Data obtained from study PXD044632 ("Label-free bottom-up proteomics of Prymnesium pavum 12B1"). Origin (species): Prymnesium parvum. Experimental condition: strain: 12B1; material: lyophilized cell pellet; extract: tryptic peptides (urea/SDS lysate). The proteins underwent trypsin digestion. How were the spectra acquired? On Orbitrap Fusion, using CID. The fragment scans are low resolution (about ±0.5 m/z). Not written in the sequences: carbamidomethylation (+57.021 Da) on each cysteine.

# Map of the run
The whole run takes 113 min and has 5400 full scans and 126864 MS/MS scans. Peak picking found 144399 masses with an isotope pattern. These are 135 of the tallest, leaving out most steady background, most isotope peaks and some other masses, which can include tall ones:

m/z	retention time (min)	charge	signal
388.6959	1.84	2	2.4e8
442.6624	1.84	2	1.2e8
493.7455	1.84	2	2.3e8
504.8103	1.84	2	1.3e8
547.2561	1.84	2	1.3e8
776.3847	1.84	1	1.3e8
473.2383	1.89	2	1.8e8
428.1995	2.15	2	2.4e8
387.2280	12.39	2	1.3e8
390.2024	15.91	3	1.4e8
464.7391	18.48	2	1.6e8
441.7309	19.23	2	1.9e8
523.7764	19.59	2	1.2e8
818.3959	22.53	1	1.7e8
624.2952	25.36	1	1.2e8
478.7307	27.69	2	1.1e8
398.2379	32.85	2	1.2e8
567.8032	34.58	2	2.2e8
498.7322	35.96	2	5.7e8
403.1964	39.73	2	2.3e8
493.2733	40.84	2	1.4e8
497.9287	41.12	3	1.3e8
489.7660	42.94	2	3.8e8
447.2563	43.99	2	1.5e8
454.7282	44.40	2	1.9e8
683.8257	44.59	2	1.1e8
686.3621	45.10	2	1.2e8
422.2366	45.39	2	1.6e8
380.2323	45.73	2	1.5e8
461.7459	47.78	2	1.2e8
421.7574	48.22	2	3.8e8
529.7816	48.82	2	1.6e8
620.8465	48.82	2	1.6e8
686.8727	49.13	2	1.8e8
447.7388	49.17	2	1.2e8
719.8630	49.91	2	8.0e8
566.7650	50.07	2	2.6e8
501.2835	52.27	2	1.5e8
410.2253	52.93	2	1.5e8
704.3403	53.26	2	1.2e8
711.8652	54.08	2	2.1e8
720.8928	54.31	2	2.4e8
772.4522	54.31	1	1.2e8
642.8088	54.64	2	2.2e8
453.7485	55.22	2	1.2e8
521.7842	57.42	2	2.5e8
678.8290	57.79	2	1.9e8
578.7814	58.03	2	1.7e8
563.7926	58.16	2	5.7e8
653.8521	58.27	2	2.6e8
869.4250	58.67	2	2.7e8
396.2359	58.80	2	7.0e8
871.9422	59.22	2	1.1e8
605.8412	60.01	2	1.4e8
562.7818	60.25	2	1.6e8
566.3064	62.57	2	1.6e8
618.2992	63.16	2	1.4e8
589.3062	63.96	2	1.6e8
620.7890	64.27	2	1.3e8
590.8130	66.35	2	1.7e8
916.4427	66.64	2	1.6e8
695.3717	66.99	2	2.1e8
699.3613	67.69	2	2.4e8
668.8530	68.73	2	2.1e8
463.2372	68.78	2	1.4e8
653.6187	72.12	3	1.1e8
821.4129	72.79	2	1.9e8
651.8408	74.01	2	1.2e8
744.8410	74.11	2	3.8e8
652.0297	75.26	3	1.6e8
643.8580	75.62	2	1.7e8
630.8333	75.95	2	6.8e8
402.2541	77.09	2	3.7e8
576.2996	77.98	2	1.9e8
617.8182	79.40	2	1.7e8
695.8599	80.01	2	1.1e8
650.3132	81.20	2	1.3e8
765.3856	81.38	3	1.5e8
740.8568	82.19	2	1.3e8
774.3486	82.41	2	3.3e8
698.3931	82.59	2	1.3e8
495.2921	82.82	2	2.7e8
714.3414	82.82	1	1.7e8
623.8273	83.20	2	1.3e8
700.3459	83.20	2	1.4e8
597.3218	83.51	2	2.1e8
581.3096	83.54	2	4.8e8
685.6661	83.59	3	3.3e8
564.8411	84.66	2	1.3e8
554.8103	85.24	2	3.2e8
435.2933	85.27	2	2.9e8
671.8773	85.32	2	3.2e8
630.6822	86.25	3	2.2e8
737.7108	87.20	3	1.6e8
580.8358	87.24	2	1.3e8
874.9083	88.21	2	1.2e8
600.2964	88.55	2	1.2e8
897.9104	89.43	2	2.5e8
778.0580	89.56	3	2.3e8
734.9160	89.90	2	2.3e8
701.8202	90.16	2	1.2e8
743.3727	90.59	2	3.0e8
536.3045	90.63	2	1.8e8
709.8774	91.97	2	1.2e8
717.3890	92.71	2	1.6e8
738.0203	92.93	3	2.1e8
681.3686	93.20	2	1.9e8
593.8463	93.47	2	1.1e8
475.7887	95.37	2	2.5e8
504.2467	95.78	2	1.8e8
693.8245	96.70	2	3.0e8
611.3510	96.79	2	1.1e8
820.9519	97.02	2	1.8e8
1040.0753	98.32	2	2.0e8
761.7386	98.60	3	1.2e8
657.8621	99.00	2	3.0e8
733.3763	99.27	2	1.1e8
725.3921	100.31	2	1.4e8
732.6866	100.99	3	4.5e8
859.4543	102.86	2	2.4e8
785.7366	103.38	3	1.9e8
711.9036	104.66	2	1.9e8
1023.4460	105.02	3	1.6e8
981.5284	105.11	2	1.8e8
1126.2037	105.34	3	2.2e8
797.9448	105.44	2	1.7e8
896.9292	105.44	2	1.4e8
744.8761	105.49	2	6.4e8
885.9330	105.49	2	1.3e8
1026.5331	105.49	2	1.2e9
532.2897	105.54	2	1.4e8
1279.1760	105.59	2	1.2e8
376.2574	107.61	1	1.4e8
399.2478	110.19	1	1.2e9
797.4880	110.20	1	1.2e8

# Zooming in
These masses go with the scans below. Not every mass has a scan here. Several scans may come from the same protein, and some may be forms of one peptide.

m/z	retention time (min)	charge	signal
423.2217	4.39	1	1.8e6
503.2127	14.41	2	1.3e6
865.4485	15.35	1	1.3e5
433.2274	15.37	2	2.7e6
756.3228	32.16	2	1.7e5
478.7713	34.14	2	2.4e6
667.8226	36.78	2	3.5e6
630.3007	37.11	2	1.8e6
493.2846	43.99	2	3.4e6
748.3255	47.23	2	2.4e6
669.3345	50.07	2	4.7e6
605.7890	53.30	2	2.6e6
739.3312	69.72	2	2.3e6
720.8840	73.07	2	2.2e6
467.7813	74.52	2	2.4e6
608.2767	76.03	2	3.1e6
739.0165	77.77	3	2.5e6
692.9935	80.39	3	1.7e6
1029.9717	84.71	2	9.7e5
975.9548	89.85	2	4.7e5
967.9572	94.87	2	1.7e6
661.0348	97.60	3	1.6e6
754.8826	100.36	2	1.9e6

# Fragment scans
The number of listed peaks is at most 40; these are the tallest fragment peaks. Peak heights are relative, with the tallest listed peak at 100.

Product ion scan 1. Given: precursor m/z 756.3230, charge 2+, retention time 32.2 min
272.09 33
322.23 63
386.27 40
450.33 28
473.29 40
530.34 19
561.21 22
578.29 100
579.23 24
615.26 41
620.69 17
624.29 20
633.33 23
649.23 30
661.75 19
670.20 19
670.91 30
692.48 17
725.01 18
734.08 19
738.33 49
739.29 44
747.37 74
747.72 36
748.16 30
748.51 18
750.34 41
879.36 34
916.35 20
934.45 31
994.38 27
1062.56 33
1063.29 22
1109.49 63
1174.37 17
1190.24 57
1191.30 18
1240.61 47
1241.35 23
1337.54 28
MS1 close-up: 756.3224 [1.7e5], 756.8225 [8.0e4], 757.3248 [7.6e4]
Candidates, best first: {"TAVMDDETAQQM[Oxidation]R": "very strong"}
Labelled peaks: 322.23 (y2), 450.33 (y3), 578.29 (y4), 649.23 (y5), 750.34 (y6), 879.36 (y7), 994.38 (y8), 1109.49 (y9), 1240.61 (y10), 620.69 (y10^2+), 670.20 (y11^2+), 272.09 (b3), 633.33 (b6), 934.45 (b9), 1062.56 (b10), 1337.54 (b12), 561.21 (y4-17), 615.26 (b6-18), 916.35 (b9-18), 747.37 (precursor-18^2+), 579.23 (y4 isotope)

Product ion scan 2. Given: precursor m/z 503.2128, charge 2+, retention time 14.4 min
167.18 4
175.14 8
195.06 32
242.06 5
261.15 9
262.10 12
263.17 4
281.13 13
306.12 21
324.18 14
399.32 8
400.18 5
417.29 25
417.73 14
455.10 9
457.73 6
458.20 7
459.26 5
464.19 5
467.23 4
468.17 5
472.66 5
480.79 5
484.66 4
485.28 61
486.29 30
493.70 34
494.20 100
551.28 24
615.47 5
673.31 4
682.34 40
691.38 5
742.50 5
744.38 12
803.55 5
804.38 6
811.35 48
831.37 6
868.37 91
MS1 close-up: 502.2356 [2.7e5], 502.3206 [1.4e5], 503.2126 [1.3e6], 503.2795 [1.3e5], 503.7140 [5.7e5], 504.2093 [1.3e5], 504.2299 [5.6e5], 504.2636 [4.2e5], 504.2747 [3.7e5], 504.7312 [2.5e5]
Candidates, best first: {"HGEMSMASR": "very strong"}
Labelled peaks: 175.14 (y1), 262.10 (y2), 464.19 (y4), 551.28 (y5), 682.34 (y6), 811.35 (y7), 868.37 (y8), 195.06 (b2), 324.18 (b3), 455.10 (b4), 673.31 (b6), 744.38 (b7), 831.37 (b8), 306.12 (b3-18), 167.18 (a2), 494.20 (precursor-18^2+)

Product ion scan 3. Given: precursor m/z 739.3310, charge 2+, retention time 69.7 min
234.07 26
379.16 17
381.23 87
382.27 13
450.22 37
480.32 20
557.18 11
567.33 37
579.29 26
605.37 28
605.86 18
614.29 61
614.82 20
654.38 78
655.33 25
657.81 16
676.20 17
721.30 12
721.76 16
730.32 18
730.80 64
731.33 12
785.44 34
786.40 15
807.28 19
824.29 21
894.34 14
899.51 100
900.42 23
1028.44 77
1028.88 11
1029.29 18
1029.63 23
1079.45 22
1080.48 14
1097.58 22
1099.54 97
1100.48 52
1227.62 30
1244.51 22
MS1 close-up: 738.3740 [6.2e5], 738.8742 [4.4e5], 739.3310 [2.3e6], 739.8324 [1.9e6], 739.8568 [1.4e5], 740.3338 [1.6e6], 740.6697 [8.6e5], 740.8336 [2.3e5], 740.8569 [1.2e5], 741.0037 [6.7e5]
Candidates, best first: {"YSQAENMSSVFSK": "very strong"}
Labelled peaks: 381.23 (y3), 480.32 (y4), 567.33 (y5), 654.38 (y6), 785.44 (y7), 899.51 (y8), 1028.44 (y9), 1099.54 (y10), 1227.62 (y11), 614.29 (y11^2+), 657.81 (y12^2+), 379.16 (b3), 450.22 (b4), 579.29 (b5), 824.29 (b7), 1097.58 (b10), 1244.51 (b11), 605.37 (y11-18^2+), 676.20 (b6-17), 807.28 (b7-17), 894.34 (b8-17), 1079.45 (b10-18), 234.07 (y2 or b2-17), 730.80 (precursor-18^2+), 382.27 (y3 isotope), 655.33 (y6 isotope), 786.40 (y7 isotope), 900.42 (y8 isotope), 1100.48 (y10 isotope)

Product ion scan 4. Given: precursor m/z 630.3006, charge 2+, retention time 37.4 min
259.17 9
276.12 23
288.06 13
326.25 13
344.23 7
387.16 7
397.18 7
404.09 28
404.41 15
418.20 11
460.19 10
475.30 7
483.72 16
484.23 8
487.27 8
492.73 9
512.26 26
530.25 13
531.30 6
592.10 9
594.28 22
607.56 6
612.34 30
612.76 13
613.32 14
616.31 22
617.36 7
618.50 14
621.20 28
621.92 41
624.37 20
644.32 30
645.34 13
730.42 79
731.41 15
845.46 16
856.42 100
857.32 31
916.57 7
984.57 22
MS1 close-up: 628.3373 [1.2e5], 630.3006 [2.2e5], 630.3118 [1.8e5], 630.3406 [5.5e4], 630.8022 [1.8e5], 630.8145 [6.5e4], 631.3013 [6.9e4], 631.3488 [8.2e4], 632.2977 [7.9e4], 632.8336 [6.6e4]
Candidates, best first: {"FQQPDPSPTSR": "strong"}
Labelled peaks: 460.19 (y4), 644.32 (y6), 856.42 (y8), 984.57 (y9), 492.73 (y9^2+), 276.12 (b2), 404.09 (b3), 616.31 (b5), 530.25 (y5-17), 259.17 (b2-17), 387.16 (b3-17), 484.23 (b4-17), 621.20 (precursor-18^2+), 531.30 (y5-17 isotope), 617.36 (b5 isotope), 645.34 (y6 isotope), 857.32 (y8 isotope)

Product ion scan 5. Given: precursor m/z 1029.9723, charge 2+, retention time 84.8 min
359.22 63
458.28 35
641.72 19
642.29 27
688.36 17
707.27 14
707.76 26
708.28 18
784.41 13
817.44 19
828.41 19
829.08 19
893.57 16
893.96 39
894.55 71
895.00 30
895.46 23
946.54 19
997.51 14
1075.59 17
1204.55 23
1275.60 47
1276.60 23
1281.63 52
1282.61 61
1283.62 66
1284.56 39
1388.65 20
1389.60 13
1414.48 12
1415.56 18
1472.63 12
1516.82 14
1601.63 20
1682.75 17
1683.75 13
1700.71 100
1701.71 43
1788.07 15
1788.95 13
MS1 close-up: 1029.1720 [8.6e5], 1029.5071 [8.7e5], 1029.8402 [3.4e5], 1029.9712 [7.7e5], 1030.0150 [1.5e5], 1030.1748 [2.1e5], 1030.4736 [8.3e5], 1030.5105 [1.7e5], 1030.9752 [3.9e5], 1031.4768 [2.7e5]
Candidates, best first: {"AGEGLDQIAEEEETEVPSR": "very strong"}
Labelled peaks: 359.22 (y3), 458.28 (y4), 688.36 (y6), 817.44 (y7), 946.54 (y8), 1075.59 (y9), 1204.55 (y10), 1275.60 (y11), 1388.65 (y12), 1516.82 (y13), 784.41 (b8), 1472.63 (b14), 1601.63 (b15), 1700.71 (b16), 1682.75 (b16-18), 1276.60 (y11 isotope), 1389.60 (y12 isotope), 1701.71 (b16 isotope)

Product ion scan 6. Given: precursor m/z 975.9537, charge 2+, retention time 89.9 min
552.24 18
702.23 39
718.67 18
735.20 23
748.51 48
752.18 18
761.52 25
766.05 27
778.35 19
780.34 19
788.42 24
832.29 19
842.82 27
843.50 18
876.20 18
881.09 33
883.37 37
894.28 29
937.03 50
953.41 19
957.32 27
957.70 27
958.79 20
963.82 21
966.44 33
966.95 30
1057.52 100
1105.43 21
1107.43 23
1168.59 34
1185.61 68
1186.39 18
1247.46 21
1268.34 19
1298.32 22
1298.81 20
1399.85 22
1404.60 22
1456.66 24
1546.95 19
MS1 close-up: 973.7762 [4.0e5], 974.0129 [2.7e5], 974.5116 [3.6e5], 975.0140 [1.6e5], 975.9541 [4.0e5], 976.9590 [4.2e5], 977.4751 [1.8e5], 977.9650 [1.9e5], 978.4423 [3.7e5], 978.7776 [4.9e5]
Candidates, best first: {"M[Oxidation]GAEFTIQPEDIVGGNEK": "strong"}
Labelled peaks: 1057.52 (y10), 1185.61 (y11), 1298.81 (y12), 1399.85 (y13), 1546.95 (y14), 552.24 (b5), 766.05 (b7), 894.28 (b8), 876.20 (b8-18), 966.95 (precursor-18^2+)

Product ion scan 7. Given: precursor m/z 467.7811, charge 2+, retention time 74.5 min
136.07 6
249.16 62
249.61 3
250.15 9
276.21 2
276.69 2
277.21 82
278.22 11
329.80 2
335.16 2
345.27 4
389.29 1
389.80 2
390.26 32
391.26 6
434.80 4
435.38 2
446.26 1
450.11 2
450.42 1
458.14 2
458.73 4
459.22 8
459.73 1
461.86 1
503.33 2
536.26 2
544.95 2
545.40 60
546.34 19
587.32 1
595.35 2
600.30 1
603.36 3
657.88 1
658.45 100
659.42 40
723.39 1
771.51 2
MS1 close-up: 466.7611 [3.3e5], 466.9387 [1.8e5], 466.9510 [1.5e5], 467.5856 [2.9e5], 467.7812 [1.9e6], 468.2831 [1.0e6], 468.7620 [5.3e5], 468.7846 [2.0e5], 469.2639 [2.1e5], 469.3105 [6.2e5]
Candidates, best first: {"YLLPISTK": "strong"}
Labelled peaks: 545.40 (y5), 658.45 (y6), 329.80 (y6^2+), 277.21 (b2), 390.26 (b3), 249.16 (a2), 458.73 (precursor-18^2+), 391.26 (b3 isotope), 546.34 (y5 isotope), 659.42 (y6 isotope)

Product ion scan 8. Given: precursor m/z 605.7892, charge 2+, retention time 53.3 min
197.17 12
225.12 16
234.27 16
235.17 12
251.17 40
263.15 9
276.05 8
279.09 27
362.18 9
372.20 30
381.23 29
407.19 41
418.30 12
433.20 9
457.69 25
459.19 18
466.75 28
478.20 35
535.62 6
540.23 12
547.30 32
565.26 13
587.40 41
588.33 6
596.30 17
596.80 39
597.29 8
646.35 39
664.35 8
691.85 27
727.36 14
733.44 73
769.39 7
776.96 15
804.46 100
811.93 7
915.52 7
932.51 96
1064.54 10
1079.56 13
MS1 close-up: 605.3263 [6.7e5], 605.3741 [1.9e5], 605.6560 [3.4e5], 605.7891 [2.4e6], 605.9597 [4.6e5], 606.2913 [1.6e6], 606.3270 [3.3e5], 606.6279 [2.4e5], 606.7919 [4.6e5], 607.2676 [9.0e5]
Candidates, best first: {"MFQASVEEAAK": "very strong"}
Labelled peaks: 418.30 (y4), 547.30 (y5), 646.35 (y6), 733.44 (y7), 804.46 (y8), 932.51 (y9), 466.75 (y9^2+), 1079.56 (y10), 540.23 (y10^2+), 279.09 (b2), 407.19 (b3), 478.20 (b4), 565.26 (b5), 664.35 (b6), 1064.54 (b10), 915.52 (y9-17), 251.17 (a2), 596.80 (precursor-18^2+)

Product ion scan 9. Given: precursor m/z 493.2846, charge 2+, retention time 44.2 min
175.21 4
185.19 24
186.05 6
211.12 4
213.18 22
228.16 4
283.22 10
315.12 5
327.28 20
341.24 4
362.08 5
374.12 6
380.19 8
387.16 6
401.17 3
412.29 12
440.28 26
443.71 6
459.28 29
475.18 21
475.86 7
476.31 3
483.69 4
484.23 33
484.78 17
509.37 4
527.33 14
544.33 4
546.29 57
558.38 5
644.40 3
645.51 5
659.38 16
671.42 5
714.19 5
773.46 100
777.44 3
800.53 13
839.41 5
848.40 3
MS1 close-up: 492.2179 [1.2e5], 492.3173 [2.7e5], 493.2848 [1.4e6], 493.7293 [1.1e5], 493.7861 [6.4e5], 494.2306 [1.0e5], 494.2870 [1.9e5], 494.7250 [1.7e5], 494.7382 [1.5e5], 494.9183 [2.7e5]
Candidates, best first: {"VLNLSPTNK": "very strong"}
Labelled peaks: 362.08 (y3), 459.28 (y4), 546.29 (y5), 659.38 (y6), 773.46 (y7), 213.18 (b2), 327.28 (b3), 440.28 (b4), 527.33 (b5), 839.41 (b8), 509.37 (b5-18), 185.19 (a2), 412.29 (a4), 484.23 (precursor-18^2+)

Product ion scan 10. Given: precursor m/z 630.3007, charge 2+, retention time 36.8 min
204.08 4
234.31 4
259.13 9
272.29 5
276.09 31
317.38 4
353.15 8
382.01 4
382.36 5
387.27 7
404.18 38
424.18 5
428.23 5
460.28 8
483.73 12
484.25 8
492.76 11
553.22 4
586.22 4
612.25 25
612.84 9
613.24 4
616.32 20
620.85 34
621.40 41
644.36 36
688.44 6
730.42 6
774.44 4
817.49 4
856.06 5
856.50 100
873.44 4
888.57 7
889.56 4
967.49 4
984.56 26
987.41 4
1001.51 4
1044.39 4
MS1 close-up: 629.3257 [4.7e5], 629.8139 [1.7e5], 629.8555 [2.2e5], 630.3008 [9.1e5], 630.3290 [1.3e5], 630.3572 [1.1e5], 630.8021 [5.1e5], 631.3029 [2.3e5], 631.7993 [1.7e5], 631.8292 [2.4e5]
Same precursor as scan 4. Shared peaks include scan 4's b2, b3, b5, y4, y6, y8, y9 and y9^2+.
Candidates, best first: {"FQQPDPSPTSR": "strong"}
Labelled peaks: 460.28 (y4), 644.36 (y6), 856.50 (y8), 984.56 (y9), 492.76 (y9^2+), 276.09 (b2), 404.18 (b3), 616.32 (b5), 967.49 (y9-17), 483.73 (y9-18^2+), 259.13 (b2-17), 387.27 (b3-17), 484.25 (b4-17), 621.40 (precursor-18^2+)

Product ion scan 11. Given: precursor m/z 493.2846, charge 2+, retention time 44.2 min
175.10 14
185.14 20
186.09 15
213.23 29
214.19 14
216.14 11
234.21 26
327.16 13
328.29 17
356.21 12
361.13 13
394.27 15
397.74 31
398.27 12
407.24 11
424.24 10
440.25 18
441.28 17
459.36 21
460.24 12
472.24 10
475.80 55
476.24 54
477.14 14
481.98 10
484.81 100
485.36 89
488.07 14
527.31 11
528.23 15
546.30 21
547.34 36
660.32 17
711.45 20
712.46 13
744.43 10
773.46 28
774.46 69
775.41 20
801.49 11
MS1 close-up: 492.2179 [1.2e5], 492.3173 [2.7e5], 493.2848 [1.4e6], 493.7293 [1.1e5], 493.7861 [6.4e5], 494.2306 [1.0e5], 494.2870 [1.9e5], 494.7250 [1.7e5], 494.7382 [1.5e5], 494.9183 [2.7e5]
The same precursor as scan 9 and at about the same time. Recurring here: scan 9's b2, b3, b4, b5, y4, y5 and y7.
Candidates, best first: {"VLNLSPTNK": "very strong"}
Labelled peaks: 459.36 (y4), 546.30 (y5), 773.46 (y7), 213.23 (b2), 327.16 (b3), 440.25 (b4), 527.31 (b5), 185.14 (a2)

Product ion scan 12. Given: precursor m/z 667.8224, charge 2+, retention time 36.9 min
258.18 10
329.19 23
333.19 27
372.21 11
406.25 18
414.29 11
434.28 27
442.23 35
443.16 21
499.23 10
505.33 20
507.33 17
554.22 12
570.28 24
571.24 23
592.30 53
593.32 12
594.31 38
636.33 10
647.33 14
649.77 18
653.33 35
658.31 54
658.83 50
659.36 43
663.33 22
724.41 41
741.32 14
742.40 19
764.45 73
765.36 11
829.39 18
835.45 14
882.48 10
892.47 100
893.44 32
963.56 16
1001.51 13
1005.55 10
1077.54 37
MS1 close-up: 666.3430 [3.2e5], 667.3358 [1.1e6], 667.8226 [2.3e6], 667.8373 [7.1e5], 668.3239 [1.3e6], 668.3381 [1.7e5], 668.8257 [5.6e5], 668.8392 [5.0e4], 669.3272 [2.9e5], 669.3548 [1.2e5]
Candidates, best first: {"WANAQVASTGSSR": "very strong"}
Labelled peaks: 406.25 (y4), 507.33 (y5), 594.31 (y6), 333.19 (y7^2+), 764.45 (y8), 892.47 (y9), 963.56 (y10), 1077.54 (y11), 258.18 (b2), 372.21 (b3), 571.24 (b5), 741.32 (b7), 647.33 (y7-18), 554.22 (b5-17), 653.33 (b6-17), 724.41 (b7-17), 658.83 (precursor-18^2+), 765.36 (y8 isotope), 893.44 (y9 isotope)

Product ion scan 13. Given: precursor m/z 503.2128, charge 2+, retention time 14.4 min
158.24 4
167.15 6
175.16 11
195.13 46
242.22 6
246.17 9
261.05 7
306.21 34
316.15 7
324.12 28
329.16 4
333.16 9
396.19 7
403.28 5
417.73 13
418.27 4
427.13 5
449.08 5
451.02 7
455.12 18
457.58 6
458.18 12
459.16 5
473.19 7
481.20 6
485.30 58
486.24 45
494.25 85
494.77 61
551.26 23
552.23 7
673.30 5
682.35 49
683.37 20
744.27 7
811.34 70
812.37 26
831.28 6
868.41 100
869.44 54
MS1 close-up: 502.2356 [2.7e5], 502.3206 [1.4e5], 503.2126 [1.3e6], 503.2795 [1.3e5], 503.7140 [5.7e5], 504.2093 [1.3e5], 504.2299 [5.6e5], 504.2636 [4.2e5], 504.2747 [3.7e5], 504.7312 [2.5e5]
Same precursor as scan 2 and at about the same time. The peaks in common include scan 2's b6, b7, b8, y1, y5, y6, y7 and y8.
Candidates, best first: {"HGEMSMASR": "very strong"}
Labelled peaks: 175.16 (y1), 333.16 (y3), 551.26 (y5), 682.35 (y6), 811.34 (y7), 868.41 (y8), 195.13 (b2), 324.12 (b3), 455.12 (b4), 673.30 (b6), 744.27 (b7), 831.28 (b8), 316.15 (y3-17), 306.21 (b3-18), 167.15 (a2), 427.13 (a4), 494.25 (precursor-18^2+), 552.23 (y5 isotope), 683.37 (y6 isotope), 812.37 (y7 isotope), 869.44 (y8 isotope)

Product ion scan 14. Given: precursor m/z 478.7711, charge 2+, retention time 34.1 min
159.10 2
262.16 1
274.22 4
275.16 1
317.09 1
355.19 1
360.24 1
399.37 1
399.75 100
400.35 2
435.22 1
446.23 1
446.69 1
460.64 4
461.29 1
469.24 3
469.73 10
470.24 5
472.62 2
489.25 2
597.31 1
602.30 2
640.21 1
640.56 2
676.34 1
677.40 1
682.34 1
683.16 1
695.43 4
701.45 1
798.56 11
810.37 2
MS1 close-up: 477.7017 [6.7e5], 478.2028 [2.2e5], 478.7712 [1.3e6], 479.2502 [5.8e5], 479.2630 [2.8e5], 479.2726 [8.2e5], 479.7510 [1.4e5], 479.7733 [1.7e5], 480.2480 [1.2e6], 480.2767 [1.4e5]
Candidates, best first: {"SAPVIEGGVK": "very strong"}
Labelled peaks: 360.24 (y4), 602.30 (y6), 798.56 (y8), 399.75 (y8^2+), 159.10 (b2), 469.73 (precursor-18^2+)

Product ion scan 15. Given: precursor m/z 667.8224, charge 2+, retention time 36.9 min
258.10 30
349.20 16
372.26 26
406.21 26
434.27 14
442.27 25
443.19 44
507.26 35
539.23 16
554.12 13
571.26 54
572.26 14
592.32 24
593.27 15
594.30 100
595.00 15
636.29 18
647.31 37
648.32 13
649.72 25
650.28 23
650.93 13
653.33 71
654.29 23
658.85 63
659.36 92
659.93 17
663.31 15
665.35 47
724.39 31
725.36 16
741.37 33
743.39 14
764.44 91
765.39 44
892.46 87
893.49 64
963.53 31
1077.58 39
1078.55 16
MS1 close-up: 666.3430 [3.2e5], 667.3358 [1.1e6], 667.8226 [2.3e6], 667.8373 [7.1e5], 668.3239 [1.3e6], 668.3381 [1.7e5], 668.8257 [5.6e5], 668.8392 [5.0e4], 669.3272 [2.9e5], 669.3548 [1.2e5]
The same precursor as scan 12 and at about the same time. The peaks in common include scan 12's b7, y4, y5, y6, y8, y9, y10 and y11.
Candidates, best first: {"WANAQVASTGSSR": "very strong"}
Labelled peaks: 349.20 (y3), 406.21 (y4), 507.26 (y5), 594.30 (y6), 665.35 (y7), 764.44 (y8), 892.46 (y9), 963.53 (y10), 1077.58 (y11), 539.23 (y11^2+), 258.10 (b2), 372.26 (b3), 443.19 (b4), 571.26 (b5), 741.37 (b7), 554.12 (b5-17), 653.33 (b6-17), 724.39 (b7-17), 658.85 (precursor-18^2+), 572.26 (b5 isotope), 654.29 (b6-17 isotope), 725.36 (b7-17 isotope), 765.39 (y8 isotope), 893.49 (y9 isotope), 1078.55 (y11 isotope)

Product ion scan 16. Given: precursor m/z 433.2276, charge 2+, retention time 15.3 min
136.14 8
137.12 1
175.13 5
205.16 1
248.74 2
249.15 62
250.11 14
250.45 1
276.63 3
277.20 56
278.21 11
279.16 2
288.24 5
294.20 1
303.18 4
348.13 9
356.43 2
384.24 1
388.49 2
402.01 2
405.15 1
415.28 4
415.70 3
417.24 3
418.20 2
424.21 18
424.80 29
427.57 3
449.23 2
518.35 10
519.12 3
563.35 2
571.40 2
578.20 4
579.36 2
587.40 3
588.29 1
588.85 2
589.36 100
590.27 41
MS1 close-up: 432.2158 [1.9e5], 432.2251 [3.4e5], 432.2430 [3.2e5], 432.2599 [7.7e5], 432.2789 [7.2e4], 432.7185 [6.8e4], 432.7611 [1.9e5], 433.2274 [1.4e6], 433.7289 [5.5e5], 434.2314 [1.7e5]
Candidates, best first: {"YIATNGAR": "very strong"}
Labelled peaks: 175.13 (y1), 303.18 (y3), 417.24 (y4), 518.35 (y5), 589.36 (y6), 277.20 (b2), 348.13 (b3), 449.23 (b4), 571.40 (y6-18), 249.15 (a2), 424.21 (precursor-18^2+), 590.27 (y6 isotope)

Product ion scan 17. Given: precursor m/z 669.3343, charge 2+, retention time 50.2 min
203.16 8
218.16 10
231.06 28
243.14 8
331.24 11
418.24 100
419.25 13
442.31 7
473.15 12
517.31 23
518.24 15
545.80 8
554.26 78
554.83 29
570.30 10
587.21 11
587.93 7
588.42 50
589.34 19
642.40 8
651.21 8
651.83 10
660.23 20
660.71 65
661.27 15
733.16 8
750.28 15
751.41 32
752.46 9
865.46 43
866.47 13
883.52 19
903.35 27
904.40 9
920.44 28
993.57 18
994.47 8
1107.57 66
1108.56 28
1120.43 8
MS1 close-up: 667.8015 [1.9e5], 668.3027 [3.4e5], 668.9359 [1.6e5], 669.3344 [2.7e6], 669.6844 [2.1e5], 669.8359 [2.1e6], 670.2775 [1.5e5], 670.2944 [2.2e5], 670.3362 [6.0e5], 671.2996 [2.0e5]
Candidates, best first: {"TENQNYAVSLAK": "very strong"}
Labelled peaks: 218.16 (y2), 331.24 (y3), 418.24 (y4), 517.31 (y5), 588.42 (y6), 751.41 (y7), 865.46 (y8), 993.57 (y9), 1107.57 (y10), 554.26 (y10^2+), 231.06 (b2), 473.15 (b4), 587.21 (b5), 750.28 (b6), 920.44 (b8), 1120.43 (b10), 903.35 (b8-17), 203.16 (a2), 570.30 (y6-18 or b5-17), 660.71 (precursor-18^2+), 419.25 (y4 isotope), 589.34 (y6 isotope), 752.46 (y7 isotope), 866.47 (y8 isotope), 904.40 (b8-17 isotope), 994.47 (y9 isotope), 1108.56 (y10 isotope)

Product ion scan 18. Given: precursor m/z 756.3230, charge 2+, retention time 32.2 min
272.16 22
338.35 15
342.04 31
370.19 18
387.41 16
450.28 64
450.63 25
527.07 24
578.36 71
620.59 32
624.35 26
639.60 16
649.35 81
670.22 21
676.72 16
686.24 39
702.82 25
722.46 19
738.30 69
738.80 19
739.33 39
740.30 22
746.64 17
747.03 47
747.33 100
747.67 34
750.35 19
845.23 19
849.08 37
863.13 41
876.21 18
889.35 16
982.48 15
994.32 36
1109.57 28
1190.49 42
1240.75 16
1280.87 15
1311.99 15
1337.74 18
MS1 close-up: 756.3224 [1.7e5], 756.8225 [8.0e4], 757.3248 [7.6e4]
The same precursor as scan 1 and at about the same time. Recurring here: scan 1's y4, y5, y6, y8, y9, y10, y10^2+ and y11^2+.
Candidates, best first: {"TAVMDDETAQQM[Oxidation]R": "very strong"}
Labelled peaks: 450.28 (y3), 578.36 (y4), 649.35 (y5), 750.35 (y6), 994.32 (y8), 1109.57 (y9), 1240.75 (y10), 620.59 (y10^2+), 670.22 (y11^2+), 272.16 (b3), 863.13 (b8), 1190.49 (b11), 1337.74 (b12), 845.23 (b8-18), 747.33 (precursor-18^2+)

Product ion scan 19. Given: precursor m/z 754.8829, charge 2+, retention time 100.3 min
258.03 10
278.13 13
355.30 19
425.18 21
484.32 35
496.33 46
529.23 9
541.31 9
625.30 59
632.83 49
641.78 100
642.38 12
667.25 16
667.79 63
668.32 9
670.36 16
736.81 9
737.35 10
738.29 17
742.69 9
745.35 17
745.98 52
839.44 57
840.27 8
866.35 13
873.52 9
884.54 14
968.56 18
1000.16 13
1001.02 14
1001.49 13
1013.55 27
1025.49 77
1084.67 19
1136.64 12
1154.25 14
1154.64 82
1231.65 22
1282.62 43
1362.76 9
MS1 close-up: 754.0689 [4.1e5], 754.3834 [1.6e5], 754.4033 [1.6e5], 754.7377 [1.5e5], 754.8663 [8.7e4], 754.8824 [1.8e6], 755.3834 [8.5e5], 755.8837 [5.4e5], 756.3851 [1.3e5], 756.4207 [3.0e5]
Candidates, best first: {"LLQEGETLEAFMK": "very strong"}
Labelled peaks: 278.13 (y2), 425.18 (y3), 496.33 (y4), 625.30 (y5), 738.29 (y6), 839.44 (y7), 968.56 (y8), 1025.49 (y9), 1154.64 (y10), 1282.62 (y11), 641.78 (y11^2+), 355.30 (b3), 484.32 (b4), 541.31 (b5), 670.36 (b6), 884.54 (b8), 1013.55 (b9), 1084.67 (b10), 1231.65 (b11), 1362.76 (b12), 1136.64 (y10-18), 632.83 (y11-18^2+), 745.98 (precursor-18^2+), 840.27 (y7 isotope)

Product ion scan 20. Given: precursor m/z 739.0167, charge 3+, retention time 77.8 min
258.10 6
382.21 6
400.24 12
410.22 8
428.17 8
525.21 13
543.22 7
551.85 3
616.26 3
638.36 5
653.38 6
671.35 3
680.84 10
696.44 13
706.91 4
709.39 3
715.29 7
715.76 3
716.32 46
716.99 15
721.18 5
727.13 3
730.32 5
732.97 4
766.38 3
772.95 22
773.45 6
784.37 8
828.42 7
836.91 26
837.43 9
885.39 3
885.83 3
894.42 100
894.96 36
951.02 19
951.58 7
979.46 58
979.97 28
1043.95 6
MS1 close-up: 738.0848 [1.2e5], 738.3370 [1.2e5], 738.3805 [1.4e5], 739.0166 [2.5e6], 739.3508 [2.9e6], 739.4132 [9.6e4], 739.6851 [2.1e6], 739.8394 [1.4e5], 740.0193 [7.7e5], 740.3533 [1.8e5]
Candidates, best first: {"AGEGLDQIAEEEETEVPSRR": "very strong"}
Labelled peaks: 551.85 (y9^2+), 616.26 (y10^2+), 680.84 (y11^2+), 716.32 (y12^2+), 772.95 (y13^2+), 836.91 (y14^2+), 894.42 (y15^2+), 951.02 (y16^2+), 979.46 (y17^2+), 1043.95 (y18^2+), 696.44 (y18^3+), 258.10 (b3), 428.17 (b5), 543.22 (b6), 671.35 (b7), 784.37 (b8), 410.22 (b5-18), 525.21 (b6-18), 766.38 (b8-18), 400.24 (y3-18 or a5)

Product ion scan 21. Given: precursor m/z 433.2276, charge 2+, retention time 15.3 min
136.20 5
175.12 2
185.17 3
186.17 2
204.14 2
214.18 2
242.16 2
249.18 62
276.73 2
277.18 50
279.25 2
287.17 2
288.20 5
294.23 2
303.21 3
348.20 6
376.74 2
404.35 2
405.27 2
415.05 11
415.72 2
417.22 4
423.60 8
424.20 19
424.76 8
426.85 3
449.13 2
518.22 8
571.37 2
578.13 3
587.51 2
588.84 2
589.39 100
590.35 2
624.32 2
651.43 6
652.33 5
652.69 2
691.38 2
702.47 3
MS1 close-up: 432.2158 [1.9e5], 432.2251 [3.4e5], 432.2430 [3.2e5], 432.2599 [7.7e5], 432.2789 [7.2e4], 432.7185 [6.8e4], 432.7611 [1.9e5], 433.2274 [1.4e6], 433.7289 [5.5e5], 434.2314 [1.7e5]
The same precursor as scan 16 and at about the same time. The peaks in common include scan 16's b2, b3, b4, y1, y3, y4, y5 and y6.
Candidates, best first: {"YIATNGAR": "very strong"}
Labelled peaks: 175.12 (y1), 303.21 (y3), 417.22 (y4), 518.22 (y5), 589.39 (y6), 702.47 (y7), 277.18 (b2), 348.20 (b3), 449.13 (b4), 691.38 (b7), 571.37 (y6-18), 249.18 (a2), 424.20 (precursor-18^2+), 590.35 (y6 isotope)

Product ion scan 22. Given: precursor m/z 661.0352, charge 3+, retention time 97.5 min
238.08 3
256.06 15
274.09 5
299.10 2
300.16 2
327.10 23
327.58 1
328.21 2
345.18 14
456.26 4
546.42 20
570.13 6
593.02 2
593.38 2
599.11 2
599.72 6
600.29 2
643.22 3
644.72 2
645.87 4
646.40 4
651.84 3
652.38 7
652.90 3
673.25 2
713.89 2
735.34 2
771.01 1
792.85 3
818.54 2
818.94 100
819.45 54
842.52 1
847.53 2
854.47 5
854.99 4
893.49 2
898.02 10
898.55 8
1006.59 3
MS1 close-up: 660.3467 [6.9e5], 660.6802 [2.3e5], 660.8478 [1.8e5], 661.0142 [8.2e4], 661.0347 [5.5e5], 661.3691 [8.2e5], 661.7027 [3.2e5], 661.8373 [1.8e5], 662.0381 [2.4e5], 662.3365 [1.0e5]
Candidates, best first: {"DASAPLIDPSVVIKPSPFK": "strong"}
Labelled peaks: 713.89 (y13^2+), 818.94 (y15^2+), 546.42 (y15^3+), 854.47 (y16^2+), 570.13 (y16^3+), 898.02 (y17^2+), 274.09 (b3), 345.18 (b4), 256.06 (b3-18), 327.10 (b4-18)

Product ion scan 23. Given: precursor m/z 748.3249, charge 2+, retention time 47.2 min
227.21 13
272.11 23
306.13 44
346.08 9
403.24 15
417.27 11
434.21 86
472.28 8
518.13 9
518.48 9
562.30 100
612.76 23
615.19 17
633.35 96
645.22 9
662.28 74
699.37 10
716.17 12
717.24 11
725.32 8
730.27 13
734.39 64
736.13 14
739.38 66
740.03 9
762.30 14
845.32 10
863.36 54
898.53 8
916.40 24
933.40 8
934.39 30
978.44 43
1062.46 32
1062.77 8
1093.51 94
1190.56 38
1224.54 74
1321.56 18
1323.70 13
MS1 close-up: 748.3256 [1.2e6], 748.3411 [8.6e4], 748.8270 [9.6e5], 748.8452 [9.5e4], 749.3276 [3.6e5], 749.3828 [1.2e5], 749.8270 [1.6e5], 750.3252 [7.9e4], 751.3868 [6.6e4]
Compared with scan 1, the neutral mass is about 16.00 Da lighter. The peaks in common include scan 1's b3, b9 and b10. Shifted by that mass: that scan's b12 to 1321.56, y2 to 306.13, y3 to 434.21, y4 to 562.30, y5 to 633.35.
Candidates, best first: {"TAVMDDETAQQMR": "very strong"}
Labelled peaks: 306.13 (y2), 434.21 (y3), 562.30 (y4), 633.35 (y5), 734.39 (y6), 978.44 (y8), 1093.51 (y9), 1224.54 (y10), 612.76 (y10^2+), 1323.70 (y11), 662.28 (y11^2+), 272.11 (b3), 403.24 (b4), 518.13 (b5), 762.30 (b7), 934.39 (b9), 1062.46 (b10), 1190.56 (b11), 1321.56 (b12), 417.27 (y3-17), 845.32 (b8-18), 916.40 (b9-18), 615.19 (b6-18 or y5-18), 863.36 (y7 or b8), 739.38 (precursor-18^2+)

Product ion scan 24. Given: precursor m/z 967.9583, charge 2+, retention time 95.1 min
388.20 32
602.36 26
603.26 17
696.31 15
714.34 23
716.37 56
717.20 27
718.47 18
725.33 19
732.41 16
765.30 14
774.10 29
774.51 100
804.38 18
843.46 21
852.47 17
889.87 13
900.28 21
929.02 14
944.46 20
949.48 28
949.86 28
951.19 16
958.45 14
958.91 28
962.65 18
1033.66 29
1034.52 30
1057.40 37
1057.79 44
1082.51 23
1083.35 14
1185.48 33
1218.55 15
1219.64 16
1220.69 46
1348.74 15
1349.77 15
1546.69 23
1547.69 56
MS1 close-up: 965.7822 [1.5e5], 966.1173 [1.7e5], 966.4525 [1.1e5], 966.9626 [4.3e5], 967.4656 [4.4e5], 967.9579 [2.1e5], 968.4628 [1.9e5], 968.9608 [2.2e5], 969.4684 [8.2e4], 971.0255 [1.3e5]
Relative to scan 6, this peptide measures about 15.99 Da lighter. Shared peaks include scan 6's y10, y11 and y14.
Candidates, best first: {"MGAEFTIQPEDIVGGNEK": "strong"}
Labelled peaks: 603.26 (y6), 716.37 (y7), 1057.40 (y10), 1185.48 (y11), 1546.69 (y14), 774.10 (y14^2+), 732.41 (b7-18), 958.45 (b9-17), 958.91 (precursor-18^2+), 717.20 (y7 isotope)

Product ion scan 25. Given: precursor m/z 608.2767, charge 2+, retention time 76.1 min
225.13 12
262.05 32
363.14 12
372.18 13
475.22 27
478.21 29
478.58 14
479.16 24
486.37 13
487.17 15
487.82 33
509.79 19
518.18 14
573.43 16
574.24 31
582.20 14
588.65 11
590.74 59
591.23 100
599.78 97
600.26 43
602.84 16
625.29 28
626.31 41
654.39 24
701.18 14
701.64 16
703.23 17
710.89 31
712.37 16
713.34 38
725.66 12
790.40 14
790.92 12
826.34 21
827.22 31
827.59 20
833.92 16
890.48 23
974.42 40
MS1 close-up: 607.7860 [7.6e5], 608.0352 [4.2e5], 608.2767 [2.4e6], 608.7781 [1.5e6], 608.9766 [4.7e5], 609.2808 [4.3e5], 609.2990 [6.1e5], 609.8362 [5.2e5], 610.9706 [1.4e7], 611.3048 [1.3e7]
Candidates, best first: {"ELFNSFDTDK": "very strong"}
Labelled peaks: 262.05 (y2), 363.14 (y3), 478.21 (y4), 625.29 (y5), 712.37 (y6), 826.34 (y7), 591.23 (b5), 225.13 (b2-18), 372.18 (b3-18), 486.37 (b4-18), 487.17 (b4-17), 574.24 (b5-17), 600.26 (precursor-17^2+)

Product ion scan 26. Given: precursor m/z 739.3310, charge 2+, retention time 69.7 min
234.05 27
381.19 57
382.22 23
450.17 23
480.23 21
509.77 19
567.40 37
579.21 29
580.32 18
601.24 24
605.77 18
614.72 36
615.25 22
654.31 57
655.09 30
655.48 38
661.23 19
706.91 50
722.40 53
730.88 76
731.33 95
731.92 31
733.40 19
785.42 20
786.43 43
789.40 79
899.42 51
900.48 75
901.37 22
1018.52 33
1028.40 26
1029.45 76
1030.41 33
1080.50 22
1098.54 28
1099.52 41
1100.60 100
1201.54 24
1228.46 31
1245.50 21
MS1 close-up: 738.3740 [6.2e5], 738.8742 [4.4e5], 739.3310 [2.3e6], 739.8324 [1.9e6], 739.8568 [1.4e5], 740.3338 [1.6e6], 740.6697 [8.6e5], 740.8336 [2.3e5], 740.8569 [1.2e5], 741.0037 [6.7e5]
The same precursor as scan 3 and at about the same time. The peaks in common include scan 3's y4, y5, y6, y7, y8, y9, y10 and y11^2+.
Candidates, best first: {"YSQAENMSSVFSK": "very strong"}
Labelled peaks: 234.05 (y2), 381.19 (y3), 480.23 (y4), 567.40 (y5), 654.31 (y6), 785.42 (y7), 899.42 (y8), 1028.40 (y9), 1099.52 (y10), 614.72 (y11^2+), 450.17 (b4), 579.21 (b5), 1080.50 (b10-17)

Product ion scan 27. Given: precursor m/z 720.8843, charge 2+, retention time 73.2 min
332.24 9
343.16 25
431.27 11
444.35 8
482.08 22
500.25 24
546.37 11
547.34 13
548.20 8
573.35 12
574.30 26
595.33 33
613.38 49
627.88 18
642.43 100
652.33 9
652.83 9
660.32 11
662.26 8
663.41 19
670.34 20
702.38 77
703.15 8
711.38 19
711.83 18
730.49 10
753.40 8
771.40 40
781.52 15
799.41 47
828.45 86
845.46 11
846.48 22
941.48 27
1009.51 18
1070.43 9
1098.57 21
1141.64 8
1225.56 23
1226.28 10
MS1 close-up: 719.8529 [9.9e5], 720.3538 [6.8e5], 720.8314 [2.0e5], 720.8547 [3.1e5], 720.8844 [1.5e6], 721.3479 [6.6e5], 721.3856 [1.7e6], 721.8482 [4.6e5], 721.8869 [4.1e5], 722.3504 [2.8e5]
Candidates, best first: {"SVLAEIGEPTTPAR": "very strong"}
Labelled peaks: 343.16 (y3), 444.35 (y4), 642.43 (y6), 771.40 (y7), 828.45 (y8), 941.48 (y9), 1070.43 (y10), 1141.64 (y11), 627.88 (y12^2+), 500.25 (b5), 613.38 (b6), 670.34 (b7), 799.41 (b8), 1098.57 (b11), 753.40 (y7-18), 595.33 (b6-18), 652.33 (b7-18), 711.83 (precursor-18^2+)

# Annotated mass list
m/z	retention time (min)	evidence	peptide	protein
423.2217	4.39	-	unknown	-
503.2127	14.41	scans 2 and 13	HGEMSMASR	Fimbrin (A0AB34JAL3)
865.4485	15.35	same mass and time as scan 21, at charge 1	YIATNGAR	Fimbrin (A0AB34JAL3)
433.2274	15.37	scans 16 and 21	YIATNGAR	Fimbrin (A0AB34JAL3)
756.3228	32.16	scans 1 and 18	TAVMDDETAQQM[Oxidation]R	Fimbrin (A0AB34JAL3)
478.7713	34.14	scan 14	SAPVIEGGVK	Fimbrin (A0AB34JAL3)
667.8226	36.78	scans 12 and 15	WANAQVASTGSSR	Fimbrin (A0AB34JAL3)
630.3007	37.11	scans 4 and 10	FQQPDPSPTSR	Fimbrin (A0AB34JAL3)
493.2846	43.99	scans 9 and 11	VLNLSPTNK	Fimbrin (A0AB34JAL3)
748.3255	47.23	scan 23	TAVMDDETAQQMR	Fimbrin (A0AB34JAL3)
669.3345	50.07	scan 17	TENQNYAVSLAK	Fimbrin (A0AB34JAL3)
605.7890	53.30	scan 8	MFQASVEEAAK	Fimbrin (A0AB34JAL3)
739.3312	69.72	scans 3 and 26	YSQAENMSSVFSK	Fimbrin (A0AB34JAL3)
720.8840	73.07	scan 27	SVLAEIGEPTTPAR	Fimbrin (A0AB34JAL3)
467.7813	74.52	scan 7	YLLPISTK	Fimbrin (A0AB34JAL3)
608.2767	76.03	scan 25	ELFNSFDTDK	Fimbrin (A0AB34JAL3)
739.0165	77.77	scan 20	AGEGLDQIAEEEETEVPSRR	Fimbrin (A0AB34JAL3)
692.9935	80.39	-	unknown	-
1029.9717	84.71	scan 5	AGEGLDQIAEEEETEVPSR	Fimbrin (A0AB34JAL3)
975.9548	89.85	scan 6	M[Oxidation]GAEFTIQPEDIVGGNEK	Fimbrin (A0AB34JAL3)
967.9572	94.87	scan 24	MGAEFTIQPEDIVGGNEK	Fimbrin (A0AB34JAL3)
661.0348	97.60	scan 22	DASAPLIDPSVVIKPSPFK	Fimbrin (A0AB34JAL3)
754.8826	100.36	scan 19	LLQEGETLEAFMK	Fimbrin (A0AB34JAL3)

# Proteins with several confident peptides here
- Scans 1, 2, 3, 4, 5, 6, 7, 8, 9, 10, 11, 12, 13, 14, 15, 16, 17, 18, 19, 20, 21, 22, 23, 24, 25, 26 and 27: 18 peptides of Fimbrin (AB1Y20_003342, A0AB34JAL3). These scans cover residues 49-58, 66-79, 88-106, 216-224, 327-359, 370-380, 402-412, 462-484, 592-599, 630-638, 702-714, 780-805, 902-913 and 973-985 of its 1085 residues.